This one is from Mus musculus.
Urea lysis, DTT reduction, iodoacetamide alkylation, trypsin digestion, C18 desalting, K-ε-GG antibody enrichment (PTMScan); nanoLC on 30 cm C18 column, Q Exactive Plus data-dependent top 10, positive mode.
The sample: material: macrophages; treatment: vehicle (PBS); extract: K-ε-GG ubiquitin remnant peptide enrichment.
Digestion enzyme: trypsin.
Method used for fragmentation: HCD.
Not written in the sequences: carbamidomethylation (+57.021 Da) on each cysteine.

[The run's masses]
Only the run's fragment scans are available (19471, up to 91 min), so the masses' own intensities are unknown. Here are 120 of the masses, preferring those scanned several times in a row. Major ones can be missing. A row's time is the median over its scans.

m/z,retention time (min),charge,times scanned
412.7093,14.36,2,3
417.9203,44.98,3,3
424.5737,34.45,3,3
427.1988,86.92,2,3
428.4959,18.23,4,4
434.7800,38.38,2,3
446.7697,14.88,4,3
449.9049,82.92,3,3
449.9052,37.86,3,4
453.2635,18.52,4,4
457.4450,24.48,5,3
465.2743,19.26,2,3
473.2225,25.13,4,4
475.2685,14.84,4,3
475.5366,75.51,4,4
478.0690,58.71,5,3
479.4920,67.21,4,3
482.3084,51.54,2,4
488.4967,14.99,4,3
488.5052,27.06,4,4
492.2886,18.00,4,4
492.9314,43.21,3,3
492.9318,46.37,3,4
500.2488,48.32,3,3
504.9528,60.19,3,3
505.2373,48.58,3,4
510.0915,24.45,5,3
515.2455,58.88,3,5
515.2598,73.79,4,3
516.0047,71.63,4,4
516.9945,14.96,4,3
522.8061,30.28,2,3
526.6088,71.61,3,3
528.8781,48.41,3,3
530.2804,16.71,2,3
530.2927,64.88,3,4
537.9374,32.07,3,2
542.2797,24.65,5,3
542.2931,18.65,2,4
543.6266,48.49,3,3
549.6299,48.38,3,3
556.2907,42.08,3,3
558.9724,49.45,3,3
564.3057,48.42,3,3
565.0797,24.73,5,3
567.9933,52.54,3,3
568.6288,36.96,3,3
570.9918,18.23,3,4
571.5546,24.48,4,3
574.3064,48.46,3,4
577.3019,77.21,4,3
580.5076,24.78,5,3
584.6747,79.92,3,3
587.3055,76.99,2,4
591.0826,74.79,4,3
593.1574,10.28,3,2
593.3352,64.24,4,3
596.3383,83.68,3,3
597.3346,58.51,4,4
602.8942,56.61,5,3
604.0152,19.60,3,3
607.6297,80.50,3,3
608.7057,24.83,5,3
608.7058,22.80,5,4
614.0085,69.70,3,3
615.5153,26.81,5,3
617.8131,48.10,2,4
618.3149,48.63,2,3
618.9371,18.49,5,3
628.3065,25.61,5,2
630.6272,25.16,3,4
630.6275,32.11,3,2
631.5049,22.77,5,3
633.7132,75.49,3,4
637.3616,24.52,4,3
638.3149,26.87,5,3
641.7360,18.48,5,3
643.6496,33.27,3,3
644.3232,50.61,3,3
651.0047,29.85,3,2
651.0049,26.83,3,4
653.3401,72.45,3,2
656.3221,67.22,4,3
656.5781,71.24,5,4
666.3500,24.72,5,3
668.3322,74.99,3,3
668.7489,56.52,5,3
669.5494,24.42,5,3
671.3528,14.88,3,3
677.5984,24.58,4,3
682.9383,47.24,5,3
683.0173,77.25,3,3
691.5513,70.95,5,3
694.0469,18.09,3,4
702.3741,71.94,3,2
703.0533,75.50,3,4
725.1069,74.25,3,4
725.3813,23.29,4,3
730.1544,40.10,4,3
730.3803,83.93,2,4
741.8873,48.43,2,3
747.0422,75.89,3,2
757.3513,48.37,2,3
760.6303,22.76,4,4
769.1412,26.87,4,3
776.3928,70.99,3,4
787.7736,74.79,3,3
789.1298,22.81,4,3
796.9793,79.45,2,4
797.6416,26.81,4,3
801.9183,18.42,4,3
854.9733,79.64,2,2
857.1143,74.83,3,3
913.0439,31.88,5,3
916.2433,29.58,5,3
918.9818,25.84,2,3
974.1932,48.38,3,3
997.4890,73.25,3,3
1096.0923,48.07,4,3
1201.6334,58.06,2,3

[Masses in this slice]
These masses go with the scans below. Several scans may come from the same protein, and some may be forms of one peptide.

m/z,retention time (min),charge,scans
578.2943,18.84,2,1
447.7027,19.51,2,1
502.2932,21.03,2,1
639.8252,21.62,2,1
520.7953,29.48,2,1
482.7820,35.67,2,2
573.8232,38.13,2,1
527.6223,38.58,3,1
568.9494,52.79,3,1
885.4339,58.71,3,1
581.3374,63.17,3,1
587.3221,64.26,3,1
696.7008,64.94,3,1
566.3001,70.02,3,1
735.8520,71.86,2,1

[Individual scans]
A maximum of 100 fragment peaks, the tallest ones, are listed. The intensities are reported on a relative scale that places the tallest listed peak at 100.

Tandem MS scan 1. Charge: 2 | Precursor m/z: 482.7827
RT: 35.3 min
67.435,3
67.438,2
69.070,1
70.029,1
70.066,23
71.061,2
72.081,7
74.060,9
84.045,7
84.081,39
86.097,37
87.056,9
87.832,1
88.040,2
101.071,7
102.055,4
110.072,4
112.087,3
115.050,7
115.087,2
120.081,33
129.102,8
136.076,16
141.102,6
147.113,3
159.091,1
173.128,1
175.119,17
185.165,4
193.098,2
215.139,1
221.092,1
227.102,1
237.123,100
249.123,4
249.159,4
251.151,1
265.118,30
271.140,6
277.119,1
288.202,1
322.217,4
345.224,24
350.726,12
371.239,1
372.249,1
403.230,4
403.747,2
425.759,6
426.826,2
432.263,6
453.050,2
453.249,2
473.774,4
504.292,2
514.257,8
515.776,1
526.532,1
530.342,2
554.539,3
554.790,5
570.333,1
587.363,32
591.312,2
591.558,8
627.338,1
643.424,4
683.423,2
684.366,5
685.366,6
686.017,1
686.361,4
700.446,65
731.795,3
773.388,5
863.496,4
Sequence: TYLK(gg)GLR
Certainty: confident
Runners-up: n/a
From: S-adenosyl-L-methionine-dependent tRNA 4-demethylwyosine synthase TYW1 (Tyw1, Q8BJM7)
Marked peaks:
237.123: a(2)
700.446: y(5)
86.097: immonium L/I
587.363: y(4)
265.118: b(2)
345.224: y(3)
175.119: y(1)
136.076: immonium Y
350.726: y(5)(2+)
74.060: a(1)
432.263: y(6)(2+)
473.774: prec-18(2+)
112.087: immonium R-17
683.423: y(5)-17
570.333: y(4)-17
288.202: y(2)

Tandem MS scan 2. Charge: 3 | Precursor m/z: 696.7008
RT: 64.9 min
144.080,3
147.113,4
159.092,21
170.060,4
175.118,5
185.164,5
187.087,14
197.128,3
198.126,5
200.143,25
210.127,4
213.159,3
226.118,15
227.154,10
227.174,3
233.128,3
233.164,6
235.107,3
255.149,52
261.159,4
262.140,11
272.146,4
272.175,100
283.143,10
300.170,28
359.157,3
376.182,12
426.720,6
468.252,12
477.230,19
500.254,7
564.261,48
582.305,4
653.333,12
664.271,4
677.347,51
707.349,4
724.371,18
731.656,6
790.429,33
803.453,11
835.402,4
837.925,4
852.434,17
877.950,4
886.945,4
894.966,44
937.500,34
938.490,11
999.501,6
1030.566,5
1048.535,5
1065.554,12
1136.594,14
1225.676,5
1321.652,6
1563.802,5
Sequence: WLPQK(gg)NAAQFLLSTNDK
Certainty: confident
Runners-up: n/a
From: Serine/threonine-protein phosphatase 2A 55 kDa regulatory subunit B alpha isoform (Ppp2r2a, Q6P1F6)
Marked peaks:
272.175: a(2)
677.347: y(6)
564.261: y(5)
894.966: y(15)(2+)
937.500: y(8)
790.429: y(7)
300.170: b(2)
159.092: immonium W
477.230: y(4)
724.371: internal PQK(gg)NAA
226.118: internal PQ
1136.594: y(10)
1065.554: y(9)
376.182: y(3)
653.333: internal PQK(gg)NA
468.252: internal PQK(gg)
262.140: y(2)
233.164: internal FL-28
1563.802: y(13)
1048.535: y(9)-17
837.925: y(14)-17(2+)
147.113: y(1)
261.159: internal FL
359.157: y(3)-17
227.174: internal LL

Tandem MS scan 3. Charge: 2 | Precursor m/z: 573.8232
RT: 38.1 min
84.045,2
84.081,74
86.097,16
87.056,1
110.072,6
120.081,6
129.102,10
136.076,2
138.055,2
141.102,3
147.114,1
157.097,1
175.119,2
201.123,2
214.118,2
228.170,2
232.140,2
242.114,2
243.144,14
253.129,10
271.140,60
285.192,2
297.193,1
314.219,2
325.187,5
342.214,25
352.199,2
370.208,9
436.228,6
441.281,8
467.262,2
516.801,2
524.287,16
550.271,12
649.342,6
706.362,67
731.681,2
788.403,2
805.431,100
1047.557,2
Sequence: VK(gg)VGVNGFGR
Certainty: confident
Runners-up: n/a
From: Glyceraldehyde-3-phosphate dehydrogenase (Gapdh, P16858)
Marked peaks:
805.431: y(8)
706.362: y(7)
271.140: internal GVN
342.214: b(2)
524.287: y(9)(2+)
550.271: y(5)
129.102: internal VG-28
370.208: internal VGVN
441.281: b(3)
436.228: y(4)
649.342: y(6)
120.081: immonium F
325.187: b(2)-17
175.119: y(1)
314.219: a(2)
232.140: y(2)
214.118: internal VN
788.403: y(8)-17
157.097: internal VG
87.056: immonium N

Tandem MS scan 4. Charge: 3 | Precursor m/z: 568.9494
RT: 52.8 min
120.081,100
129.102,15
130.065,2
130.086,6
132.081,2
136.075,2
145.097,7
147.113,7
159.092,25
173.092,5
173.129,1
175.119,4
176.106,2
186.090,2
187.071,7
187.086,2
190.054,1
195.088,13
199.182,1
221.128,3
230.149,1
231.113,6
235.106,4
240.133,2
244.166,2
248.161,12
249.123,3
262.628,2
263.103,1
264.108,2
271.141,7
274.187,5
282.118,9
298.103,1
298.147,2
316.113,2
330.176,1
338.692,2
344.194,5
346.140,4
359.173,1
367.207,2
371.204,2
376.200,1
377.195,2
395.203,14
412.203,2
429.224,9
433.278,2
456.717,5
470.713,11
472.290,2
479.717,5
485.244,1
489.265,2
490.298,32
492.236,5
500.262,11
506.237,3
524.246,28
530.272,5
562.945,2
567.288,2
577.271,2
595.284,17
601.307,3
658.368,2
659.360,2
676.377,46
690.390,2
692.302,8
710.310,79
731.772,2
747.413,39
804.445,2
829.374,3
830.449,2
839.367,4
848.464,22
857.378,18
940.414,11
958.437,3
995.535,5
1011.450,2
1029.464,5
Sequence: HGSIEADFTAWK(gg)TK
Certainty: confident
Runners-up: n/a
From: S-adenosyl-L-methionine-dependent tRNA 4-demethylwyosine synthase TYW1 (Tyw1, Q8BJM7)
Marked peaks:
120.081: immonium F
710.310: b(7)
676.377: y(4)
747.413: y(5)
490.298: y(3)
524.246: b(5)
159.092: immonium W
848.464: y(6)
857.378: b(8)
595.284: b(6)
129.102: y(1)-18
395.203: b(4)
195.088: b(2)
248.161: y(2)
500.262: internal AWK(gg)
470.713: b(9)-18(2+)
940.414: b(9)-18
429.224: internal WK(gg)
282.118: b(3)
692.302: b(7)-18
145.097: internal TA-28
187.071: internal AD
147.113: y(1)
130.086: y(1)-17
231.113: internal FT-18
479.717: b(9)(2+)
1029.464: b(10)
995.535: y(7)
530.272: internal WK(gg)T
344.194: internal K(gg)T
173.092: internal TA
839.367: b(8)-18
235.106: internal DF-28
249.123: internal FT
221.128: internal FT-28
601.307: internal TAWK(gg)
506.237: b(5)-18
1011.450: b(10)-18
377.195: b(4)-18
338.692: y(4)(2+)
562.945: prec-18(3+)
567.288: a(6)
262.628: b(5)(2+)
367.207: a(4)
489.265: y(7)-18(2+)
830.449: y(6)-18
658.368: y(4)-18
316.113: internal EAD
472.290: y(3)-18
577.271: b(6)-18
264.108: b(3)-18
298.147: b(6)(2+)
359.173: internal TAW
298.103: internal EAD-18
330.176: y(4)-17(2+)
263.103: internal DF
230.149: y(2)-18

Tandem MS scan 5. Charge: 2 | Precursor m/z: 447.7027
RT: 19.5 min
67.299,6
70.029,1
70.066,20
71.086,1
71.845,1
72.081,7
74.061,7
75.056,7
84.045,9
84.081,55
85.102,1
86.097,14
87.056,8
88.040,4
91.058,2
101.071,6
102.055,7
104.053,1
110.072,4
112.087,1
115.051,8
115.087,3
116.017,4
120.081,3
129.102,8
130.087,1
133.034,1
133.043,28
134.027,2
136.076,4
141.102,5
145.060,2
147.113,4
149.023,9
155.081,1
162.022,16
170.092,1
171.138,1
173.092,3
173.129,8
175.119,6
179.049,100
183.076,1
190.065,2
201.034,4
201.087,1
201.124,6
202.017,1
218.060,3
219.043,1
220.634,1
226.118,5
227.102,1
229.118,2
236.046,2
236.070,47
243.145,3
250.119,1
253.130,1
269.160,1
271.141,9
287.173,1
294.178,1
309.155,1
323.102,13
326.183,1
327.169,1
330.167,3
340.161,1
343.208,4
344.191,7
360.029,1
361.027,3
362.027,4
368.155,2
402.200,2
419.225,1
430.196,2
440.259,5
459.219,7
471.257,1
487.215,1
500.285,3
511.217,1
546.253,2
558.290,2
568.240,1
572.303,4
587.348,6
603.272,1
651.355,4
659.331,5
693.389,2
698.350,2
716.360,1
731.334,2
Sequence: TK(gg)DISGC
Certainty: confident
Runners-up: n/a
From: S-adenosyl-L-methionine-dependent tRNA 4-demethylwyosine synthase TYW1 (Tyw1, Q8BJM7)
Marked peaks:
179.049: y(1)
236.070: y(2)
133.043: immonium C(cam)
86.097: immonium L/I
323.102: y(3)
74.061: a(1)
344.191: b(2)
459.219: b(3)
659.331: b(5)
88.040: immonium D
572.303: b(4)
218.060: y(2)-18
330.167: b(5)(2+)
698.350: b(6)-18
558.290: internal K(gg)DIS
471.257: internal K(gg)DI
716.360: b(6)
327.169: b(2)-17
326.183: b(2)-18

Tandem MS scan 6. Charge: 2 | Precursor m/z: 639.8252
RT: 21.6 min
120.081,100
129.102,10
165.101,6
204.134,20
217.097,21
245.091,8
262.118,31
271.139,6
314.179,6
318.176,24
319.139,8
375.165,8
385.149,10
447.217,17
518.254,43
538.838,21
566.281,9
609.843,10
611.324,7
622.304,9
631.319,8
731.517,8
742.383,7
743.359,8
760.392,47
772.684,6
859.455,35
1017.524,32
Sequence: FNGTVK(gg)AENGK
Certainty: confident
Runners-up: n/a
From: Glyceraldehyde-3-phosphate dehydrogenase (Gapdh, P16858)
Marked peaks:
120.081: immonium F
760.392: y(6)
518.254: y(5)
859.455: y(7)
1017.524: y(9)
262.118: b(2)
318.176: y(3)
204.134: y(2)
447.217: y(4)
129.102: y(1)-18
566.281: y(10)(2+)
743.359: y(6)-17
319.139: b(3)
245.091: b(2)-17
742.383: y(6)-18
314.179: internal K(gg)A

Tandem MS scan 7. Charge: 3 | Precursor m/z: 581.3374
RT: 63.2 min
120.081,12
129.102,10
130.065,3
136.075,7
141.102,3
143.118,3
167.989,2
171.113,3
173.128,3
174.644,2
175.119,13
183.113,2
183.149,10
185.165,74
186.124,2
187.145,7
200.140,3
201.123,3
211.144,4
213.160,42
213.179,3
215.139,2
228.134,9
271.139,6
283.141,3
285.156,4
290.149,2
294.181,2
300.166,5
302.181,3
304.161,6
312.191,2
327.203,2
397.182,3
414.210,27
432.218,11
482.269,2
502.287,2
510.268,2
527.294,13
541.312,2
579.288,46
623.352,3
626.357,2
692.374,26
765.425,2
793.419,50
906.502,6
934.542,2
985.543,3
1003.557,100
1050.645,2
Sequence: LVINGK(gg)PITIFQER
Certainty: confident
Runners-up: n/a
From: Glyceraldehyde-3-phosphate dehydrogenase (Gapdh, P16858)
Marked peaks:
1003.557: y(8)
185.165: a(2)
793.419: y(6)
579.288: y(4)
213.160: b(2)
414.210: y(3)-18
692.374: y(5)
527.294: internal INGK(gg)
175.119: y(1)
120.081: immonium F
432.218: y(3)
183.149: internal PI-28
228.134: internal IN
187.145: internal IT-28
304.161: y(2)
906.502: y(7)
300.166: internal GK(gg)
285.156: internal ING
211.144: internal PI
623.352: y(9)(2+)
985.543: y(8)-18
200.140: internal IN-28
765.425: y(12)(2+)
502.287: y(8)(2+)
215.139: internal IT
294.181: internal PIT-18
312.191: internal PIT
290.149: y(4)(2+)
327.203: internal VIN

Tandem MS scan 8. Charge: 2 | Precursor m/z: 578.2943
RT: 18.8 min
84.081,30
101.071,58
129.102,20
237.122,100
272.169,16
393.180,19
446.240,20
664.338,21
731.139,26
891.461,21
Sequence: TYQVK(gg)QM(ox)K
Certainty: possible
Runners-up: n/a
From: ATP-binding cassette sub-family C member 3 (Abcc3, B2RX12), if the peptide is right
Marked peaks:
237.122: a(2)
101.071: immonium Q
84.081: immonium K-17
664.338: y(4)
891.461: y(6)
446.240: y(6)(2+)
129.102: y(1)-18
393.180: b(3)

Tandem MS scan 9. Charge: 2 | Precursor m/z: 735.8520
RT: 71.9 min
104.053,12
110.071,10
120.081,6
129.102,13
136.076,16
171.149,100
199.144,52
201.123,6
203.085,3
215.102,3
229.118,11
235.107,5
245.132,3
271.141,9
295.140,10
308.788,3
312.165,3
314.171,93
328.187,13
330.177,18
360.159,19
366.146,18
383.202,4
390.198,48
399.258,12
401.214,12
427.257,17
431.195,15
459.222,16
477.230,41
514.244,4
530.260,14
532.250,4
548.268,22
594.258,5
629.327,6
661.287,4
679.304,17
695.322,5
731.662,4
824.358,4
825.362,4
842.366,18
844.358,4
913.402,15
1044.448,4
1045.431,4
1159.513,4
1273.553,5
Sequence: VVDLMAYMASK(gg)E
Certainty: confident
Runners-up: n/a
From: Glyceraldehyde-3-phosphate dehydrogenase (Gapdh, P16858)
Marked peaks:
171.149: a(2)
314.171: b(3)
199.144: b(2)
390.198: y(2)
477.230: y(3)
548.268: y(4)
360.159: internal DLM
842.366: y(6)
330.177: internal SK(gg)
366.146: internal MAY
427.257: b(4)
679.304: y(5)
136.076: immonium Y
459.222: y(3)-18
431.195: internal DLMA
913.402: y(7)
530.260: y(4)-18
328.187: internal VDL
401.214: internal ASK(gg)
399.258: a(4)
104.053: immonium M
229.118: internal DL
201.123: internal DL-28
629.327: b(6)
235.107: internal AY
1044.448: y(8)
383.202: internal ASK(gg)-18
661.287: y(5)-18
824.358: y(6)-18
215.102: internal VD
312.165: internal SK(gg)-18
203.085: internal MA
245.132: internal LM

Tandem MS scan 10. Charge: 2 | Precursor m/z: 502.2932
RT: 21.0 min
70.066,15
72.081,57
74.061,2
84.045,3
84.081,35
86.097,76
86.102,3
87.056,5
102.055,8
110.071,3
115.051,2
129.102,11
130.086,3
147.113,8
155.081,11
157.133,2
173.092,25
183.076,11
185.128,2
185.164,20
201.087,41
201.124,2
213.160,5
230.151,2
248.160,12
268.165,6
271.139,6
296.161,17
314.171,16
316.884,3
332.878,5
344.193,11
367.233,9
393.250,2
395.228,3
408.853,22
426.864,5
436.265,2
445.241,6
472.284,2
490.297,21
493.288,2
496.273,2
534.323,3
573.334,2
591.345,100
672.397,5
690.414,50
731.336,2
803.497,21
Sequence: EALVTK(gg)TK
Certainty: confident
Runners-up: n/a
From: ATP-binding cassette sub-family C member 3 (Abcc3, B2RX12)
Marked peaks:
591.345: y(4)
86.097: immonium L/I
72.081: immonium V
690.414: y(5)
201.087: b(2)
84.081: immonium K-17
173.092: a(2)
803.497: y(6)
490.297: y(3)
185.164: internal LV-28
296.161: b(3)-18
314.171: b(3)
248.160: y(2)
183.076: b(2)-18
129.102: y(1)-18
344.193: internal TK(gg)
102.055: a(1)
147.113: y(1)
445.241: internal TK(gg)T
213.160: internal LV
672.397: y(5)-18
84.045: immonium E-18
130.086: y(1)-17
395.228: b(4)-18
573.334: y(4)-18
185.128: internal AL
496.273: b(5)-18
393.250: y(6)-18(2+)
201.124: internal VT
157.133: internal AL-28
472.284: y(3)-18
230.151: y(2)-18
493.288: prec-18(2+)
74.061: immonium T

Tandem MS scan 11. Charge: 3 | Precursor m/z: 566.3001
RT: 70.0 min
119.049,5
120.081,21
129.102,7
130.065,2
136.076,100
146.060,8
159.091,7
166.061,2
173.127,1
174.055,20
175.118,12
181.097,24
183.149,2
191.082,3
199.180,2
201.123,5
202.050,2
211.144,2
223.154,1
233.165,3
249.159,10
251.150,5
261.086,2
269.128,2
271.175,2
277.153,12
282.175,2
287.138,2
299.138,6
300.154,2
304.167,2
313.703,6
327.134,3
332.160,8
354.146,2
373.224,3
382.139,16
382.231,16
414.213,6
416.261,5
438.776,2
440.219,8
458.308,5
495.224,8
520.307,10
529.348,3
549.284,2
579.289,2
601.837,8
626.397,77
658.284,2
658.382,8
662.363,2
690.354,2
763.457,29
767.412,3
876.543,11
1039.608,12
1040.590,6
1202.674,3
Sequence: YW(diox)LYYLHPILQR
Certainty: probable
Runners-up: n/a
From: Beta-1,4-galactosyltransferase 1 (B4galt1, P15535)
Marked peaks:
136.076: immonium Y
626.397: y(5)
763.457: y(6)
382.231: y(6)(2+)
382.139: b(2)
175.118: y(1)
277.153: internal LY
1039.608: y(8)
876.543: y(7)
249.159: internal LY-28
520.307: y(8)(2+)
601.837: y(9)(2+)
440.219: internal LYY
495.224: b(3)
658.382: y(10)(2+)
332.160: internal W(diox)L
159.091: immonium W
299.138: internal YY-28
414.213: internal YLH
313.703: y(5)(2+)
251.150: internal LH
416.261: y(3)
529.348: y(4)
1202.674: y(9)
327.134: internal YY
767.412: y(11)(2+)
304.167: internal W(diox)L-28
658.284: b(4)
354.146: a(2)
183.149: internal PI-28
211.144: internal PI
438.776: y(7)(2+)
223.154: internal LH-28

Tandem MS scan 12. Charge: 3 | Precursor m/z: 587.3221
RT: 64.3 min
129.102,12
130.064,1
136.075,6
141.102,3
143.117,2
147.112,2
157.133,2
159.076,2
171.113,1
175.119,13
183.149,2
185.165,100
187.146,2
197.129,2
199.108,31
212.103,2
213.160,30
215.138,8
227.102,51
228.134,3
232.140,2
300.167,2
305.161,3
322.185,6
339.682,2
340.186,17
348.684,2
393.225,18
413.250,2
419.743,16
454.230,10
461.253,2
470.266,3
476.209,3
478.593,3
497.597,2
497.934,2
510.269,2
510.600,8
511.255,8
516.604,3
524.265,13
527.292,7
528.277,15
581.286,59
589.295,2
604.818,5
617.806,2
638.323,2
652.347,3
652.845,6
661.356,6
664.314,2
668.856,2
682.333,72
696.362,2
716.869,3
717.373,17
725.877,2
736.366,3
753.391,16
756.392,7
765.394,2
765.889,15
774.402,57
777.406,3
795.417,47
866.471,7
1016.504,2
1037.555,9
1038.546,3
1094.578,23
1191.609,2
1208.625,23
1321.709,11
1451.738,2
Sequence: VIPELNGK(gg)LTGMAFR
Certainty: confident
Runners-up: n/a
From: Glyceraldehyde-3-phosphate dehydrogenase (Gapdh, P16858)
Marked peaks:
185.165: a(2)
682.333: y(6)
581.286: y(5)
774.402: y(13)(2+)
227.102: internal PE
795.417: y(7)
199.108: internal PE-28
213.160: b(2)
1094.578: y(9)
1208.625: y(10)
393.225: y(3)
340.186: internal IPE
753.391: internal PELNGK(gg)
765.889: y(13)-17(2+)
175.119: y(1)
524.265: y(4)
1321.709: y(11)
454.230: internal PELN
1037.555: y(8)
215.138: internal LT
527.292: internal LNGK(gg)
652.845: y(11)-17(2+)
661.356: y(11)(2+)
322.185: y(2)
604.818: y(10)(2+)
652.347: y(11)-18(2+)
777.406: y(7)-18
516.604: y(13)(3+)
716.869: y(12)-18(2+)
228.134: internal LN
305.161: y(2)-17
765.394: y(13)-18(2+)
197.129: internal LT-18
725.877: y(12)(2+)
187.146: internal LT-28
413.250: internal GK(gg)L
300.167: internal GK(gg)
159.076: internal TG

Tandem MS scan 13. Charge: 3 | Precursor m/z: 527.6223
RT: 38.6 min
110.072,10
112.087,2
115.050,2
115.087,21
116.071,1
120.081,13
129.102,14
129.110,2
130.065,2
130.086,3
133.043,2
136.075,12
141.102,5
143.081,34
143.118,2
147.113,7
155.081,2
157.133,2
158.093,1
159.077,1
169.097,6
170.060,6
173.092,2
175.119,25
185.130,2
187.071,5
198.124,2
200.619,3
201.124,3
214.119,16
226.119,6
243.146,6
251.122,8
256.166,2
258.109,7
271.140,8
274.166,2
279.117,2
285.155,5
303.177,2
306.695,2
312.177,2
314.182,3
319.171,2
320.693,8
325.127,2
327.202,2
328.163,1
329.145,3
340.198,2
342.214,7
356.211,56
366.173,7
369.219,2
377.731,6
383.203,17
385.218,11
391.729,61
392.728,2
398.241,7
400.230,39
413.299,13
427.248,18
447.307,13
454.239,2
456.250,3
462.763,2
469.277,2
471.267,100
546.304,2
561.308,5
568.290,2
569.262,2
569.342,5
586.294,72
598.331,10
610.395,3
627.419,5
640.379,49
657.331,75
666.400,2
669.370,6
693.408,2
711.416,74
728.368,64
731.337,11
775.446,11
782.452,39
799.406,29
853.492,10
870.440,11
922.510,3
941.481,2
Sequence: AK(gg)AAALAAAAADAPQR
Certainty: confident
Runners-up: n/a
From: NEDD4 family-interacting protein 2 (Ndfip2, Q91ZP6)
Marked peaks:
471.267: y(4)
657.331: y(6)
711.416: b(7)
586.294: y(5)
728.368: y(7)
391.729: b(8)(2+)
356.211: b(7)(2+)
640.379: b(6)
400.230: y(3)
782.452: b(8)
143.081: internal AA
799.406: y(8)
175.119: y(1)
115.087: internal AA-28
427.248: b(9)(2+)
383.203: y(3)-17
214.119: internal AAA
870.440: y(9)
385.218: b(3)
853.492: b(9)
320.693: b(6)(2+)
258.109: internal AAD
226.119: internal PQ
169.097: internal AP
285.155: internal AAAA
141.102: internal AP-28
187.071: internal AD
314.182: b(2)
329.145: internal AAAD
200.619: y(3)(2+)
941.481: y(10)
454.239: y(4)-17
569.262: y(5)-17
327.202: internal AAAL
462.763: b(10)(2+)
256.166: internal AAL
185.130: internal AL
693.408: b(7)-18
112.087: immonium R-17
157.133: internal AL-28
198.124: internal PQ-28
312.177: b(6)-17(2+)
303.177: y(2)
159.077: internal AD-28
158.093: y(1)-17

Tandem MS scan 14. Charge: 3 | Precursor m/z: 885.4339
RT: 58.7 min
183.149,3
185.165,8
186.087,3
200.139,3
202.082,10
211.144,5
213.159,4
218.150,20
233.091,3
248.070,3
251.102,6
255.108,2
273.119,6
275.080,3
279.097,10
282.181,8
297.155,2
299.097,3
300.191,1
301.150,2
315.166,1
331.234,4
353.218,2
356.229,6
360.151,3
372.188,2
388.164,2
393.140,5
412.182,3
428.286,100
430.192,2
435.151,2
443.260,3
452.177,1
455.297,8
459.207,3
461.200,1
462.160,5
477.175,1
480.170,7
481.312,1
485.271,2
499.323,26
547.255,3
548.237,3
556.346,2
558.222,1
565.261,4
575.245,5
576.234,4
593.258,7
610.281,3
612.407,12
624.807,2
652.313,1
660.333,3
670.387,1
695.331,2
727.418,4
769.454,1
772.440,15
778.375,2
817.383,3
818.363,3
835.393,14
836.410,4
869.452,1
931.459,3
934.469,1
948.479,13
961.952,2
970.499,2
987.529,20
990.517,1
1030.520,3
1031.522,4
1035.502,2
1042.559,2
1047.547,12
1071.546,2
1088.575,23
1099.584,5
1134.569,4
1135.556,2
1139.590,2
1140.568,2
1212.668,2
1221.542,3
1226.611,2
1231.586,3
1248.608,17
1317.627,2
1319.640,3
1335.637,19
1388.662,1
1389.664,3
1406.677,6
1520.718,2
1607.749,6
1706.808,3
Sequence: YDNSLK(gg)IVSNASCTTNCLAPLAK
Certainty: confident
Runners-up: n/a
From: Glyceraldehyde-3-phosphate dehydrogenase (Gapdh, P16858)
Marked peaks:
428.286: y(4)
499.323: y(5)
1088.575: y(10)
218.150: y(2)
987.529: y(9)
1335.637: y(12)
1248.608: b(10)
772.440: y(7)
835.393: b(6)
948.479: b(7)
1047.547: b(8)
612.407: y(6)
202.082: internal NS
279.097: b(2)
282.181: internal LAP
455.297: internal K(gg)IV
185.165: internal IV-28
593.258: b(5)
480.170: b(4)
251.102: a(2)
1607.749: y(15)
273.119: internal SNA
356.229: internal LK(gg)
1406.677: b(12)
462.160: b(4)-18
393.140: b(3)
575.245: b(5)-18
211.144: internal PL
1031.522: y(18)(2+)
213.159: internal IV
565.261: a(5)
331.234: y(3)
1134.569: b(9)
576.234: b(5)-17
1231.586: b(10)-17
1030.520: b(8)-17
818.363: b(6)-17
1706.808: y(16)
1389.664: b(12)-17
931.459: b(7)-17
183.149: internal PL-28
200.139: y(2)-18
660.333: b(11)(2+)
248.070: internal SC
443.260: internal SLK(gg)
275.080: internal NC
186.087: internal NA
360.151: internal SNAS
817.383: b(6)-18
1520.718: y(14)
372.188: internal VSNA
388.164: internal NCL
695.331: b(12)-17(2+)
624.807: b(10)(2+)
301.150: internal VSN
556.346: internal SLK(gg)I
297.155: internal NSL-18
970.499: y(9)-17
1071.546: y(10)-17
430.192: internal DNSL
1317.627: y(12)-18
255.108: internal SNA-18
353.218: internal APLA
315.166: internal NSL
452.177: a(4)
477.175: internal CTTN
300.191: internal IVS
869.452: y(8)-17

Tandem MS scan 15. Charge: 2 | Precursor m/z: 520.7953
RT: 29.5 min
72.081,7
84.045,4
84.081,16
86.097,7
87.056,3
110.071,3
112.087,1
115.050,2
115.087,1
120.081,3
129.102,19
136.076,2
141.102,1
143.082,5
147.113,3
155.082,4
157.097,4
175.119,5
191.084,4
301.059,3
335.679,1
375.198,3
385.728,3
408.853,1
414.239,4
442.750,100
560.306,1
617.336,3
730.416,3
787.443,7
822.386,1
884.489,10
Sequence: GVPGLK(gg)AER
Certainty: confident
Runners-up: n/a
From: S-adenosyl-L-methionine-dependent tRNA 4-demethylwyosine synthase TYW1 (Tyw1, Q8BJM7)
Marked peaks:
442.750: y(7)(2+)
129.102: a(2)
884.489: y(7)
86.097: immonium L/I
72.081: immonium V
787.443: y(6)
175.119: y(1)
157.097: b(2)
84.045: immonium E-18
155.082: internal PG
375.198: y(3)
617.336: y(4)
730.416: y(5)
112.087: immonium R-17

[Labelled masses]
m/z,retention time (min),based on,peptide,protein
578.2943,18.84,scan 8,TYQVK(gg)QM(ox)K (only a guess),"Abcc3, if the peptide is right"
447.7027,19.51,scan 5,TK(gg)DISGC,Tyw1
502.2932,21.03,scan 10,EALVTK(gg)TK,Abcc3
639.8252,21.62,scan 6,FNGTVK(gg)AENGK,Gapdh
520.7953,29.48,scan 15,GVPGLK(gg)AER,Tyw1
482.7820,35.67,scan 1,TYLK(gg)GLR,Tyw1
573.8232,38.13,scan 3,VK(gg)VGVNGFGR,Gapdh
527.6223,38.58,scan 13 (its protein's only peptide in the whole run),AK(gg)AAALAAAAADAPQR,Ndfip2 (rests on one peptide)
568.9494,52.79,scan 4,HGSIEADFTAWK(gg)TK,Tyw1
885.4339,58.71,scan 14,YDNSLK(gg)IVSNASCTTNCLAPLAK,Gapdh
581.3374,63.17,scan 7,LVINGK(gg)PITIFQER,Gapdh
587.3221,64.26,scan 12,VIPELNGK(gg)LTGMAFR,Gapdh
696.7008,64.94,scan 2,WLPQK(gg)NAAQFLLSTNDK,Ppp2r2a
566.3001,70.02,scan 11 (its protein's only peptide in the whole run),YW(diox)LYYLHPILQR,B4galt1 (rests on one peptide)
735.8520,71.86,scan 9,VVDLMAYMASK(gg)E,Gapdh

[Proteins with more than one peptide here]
- Scans 1, 4, 5 and 15: 4 peptides of S-adenosyl-L-methionine-dependent tRNA 4-demethylwyosine synthase TYW1 (Tyw1, Q8BJM7). These scans cover residues 159-165, 214-227, 451-459 and 715-721 of its 721 residues.
- Scans 3, 6, 7, 9, 12 and 14: 6 peptides of Glyceraldehyde-3-phosphate dehydrogenase (Gapdh, P16858). These scans cover residues 2-11, 54-78, 138-160, 218-232 and 322-333 of its 333 residues.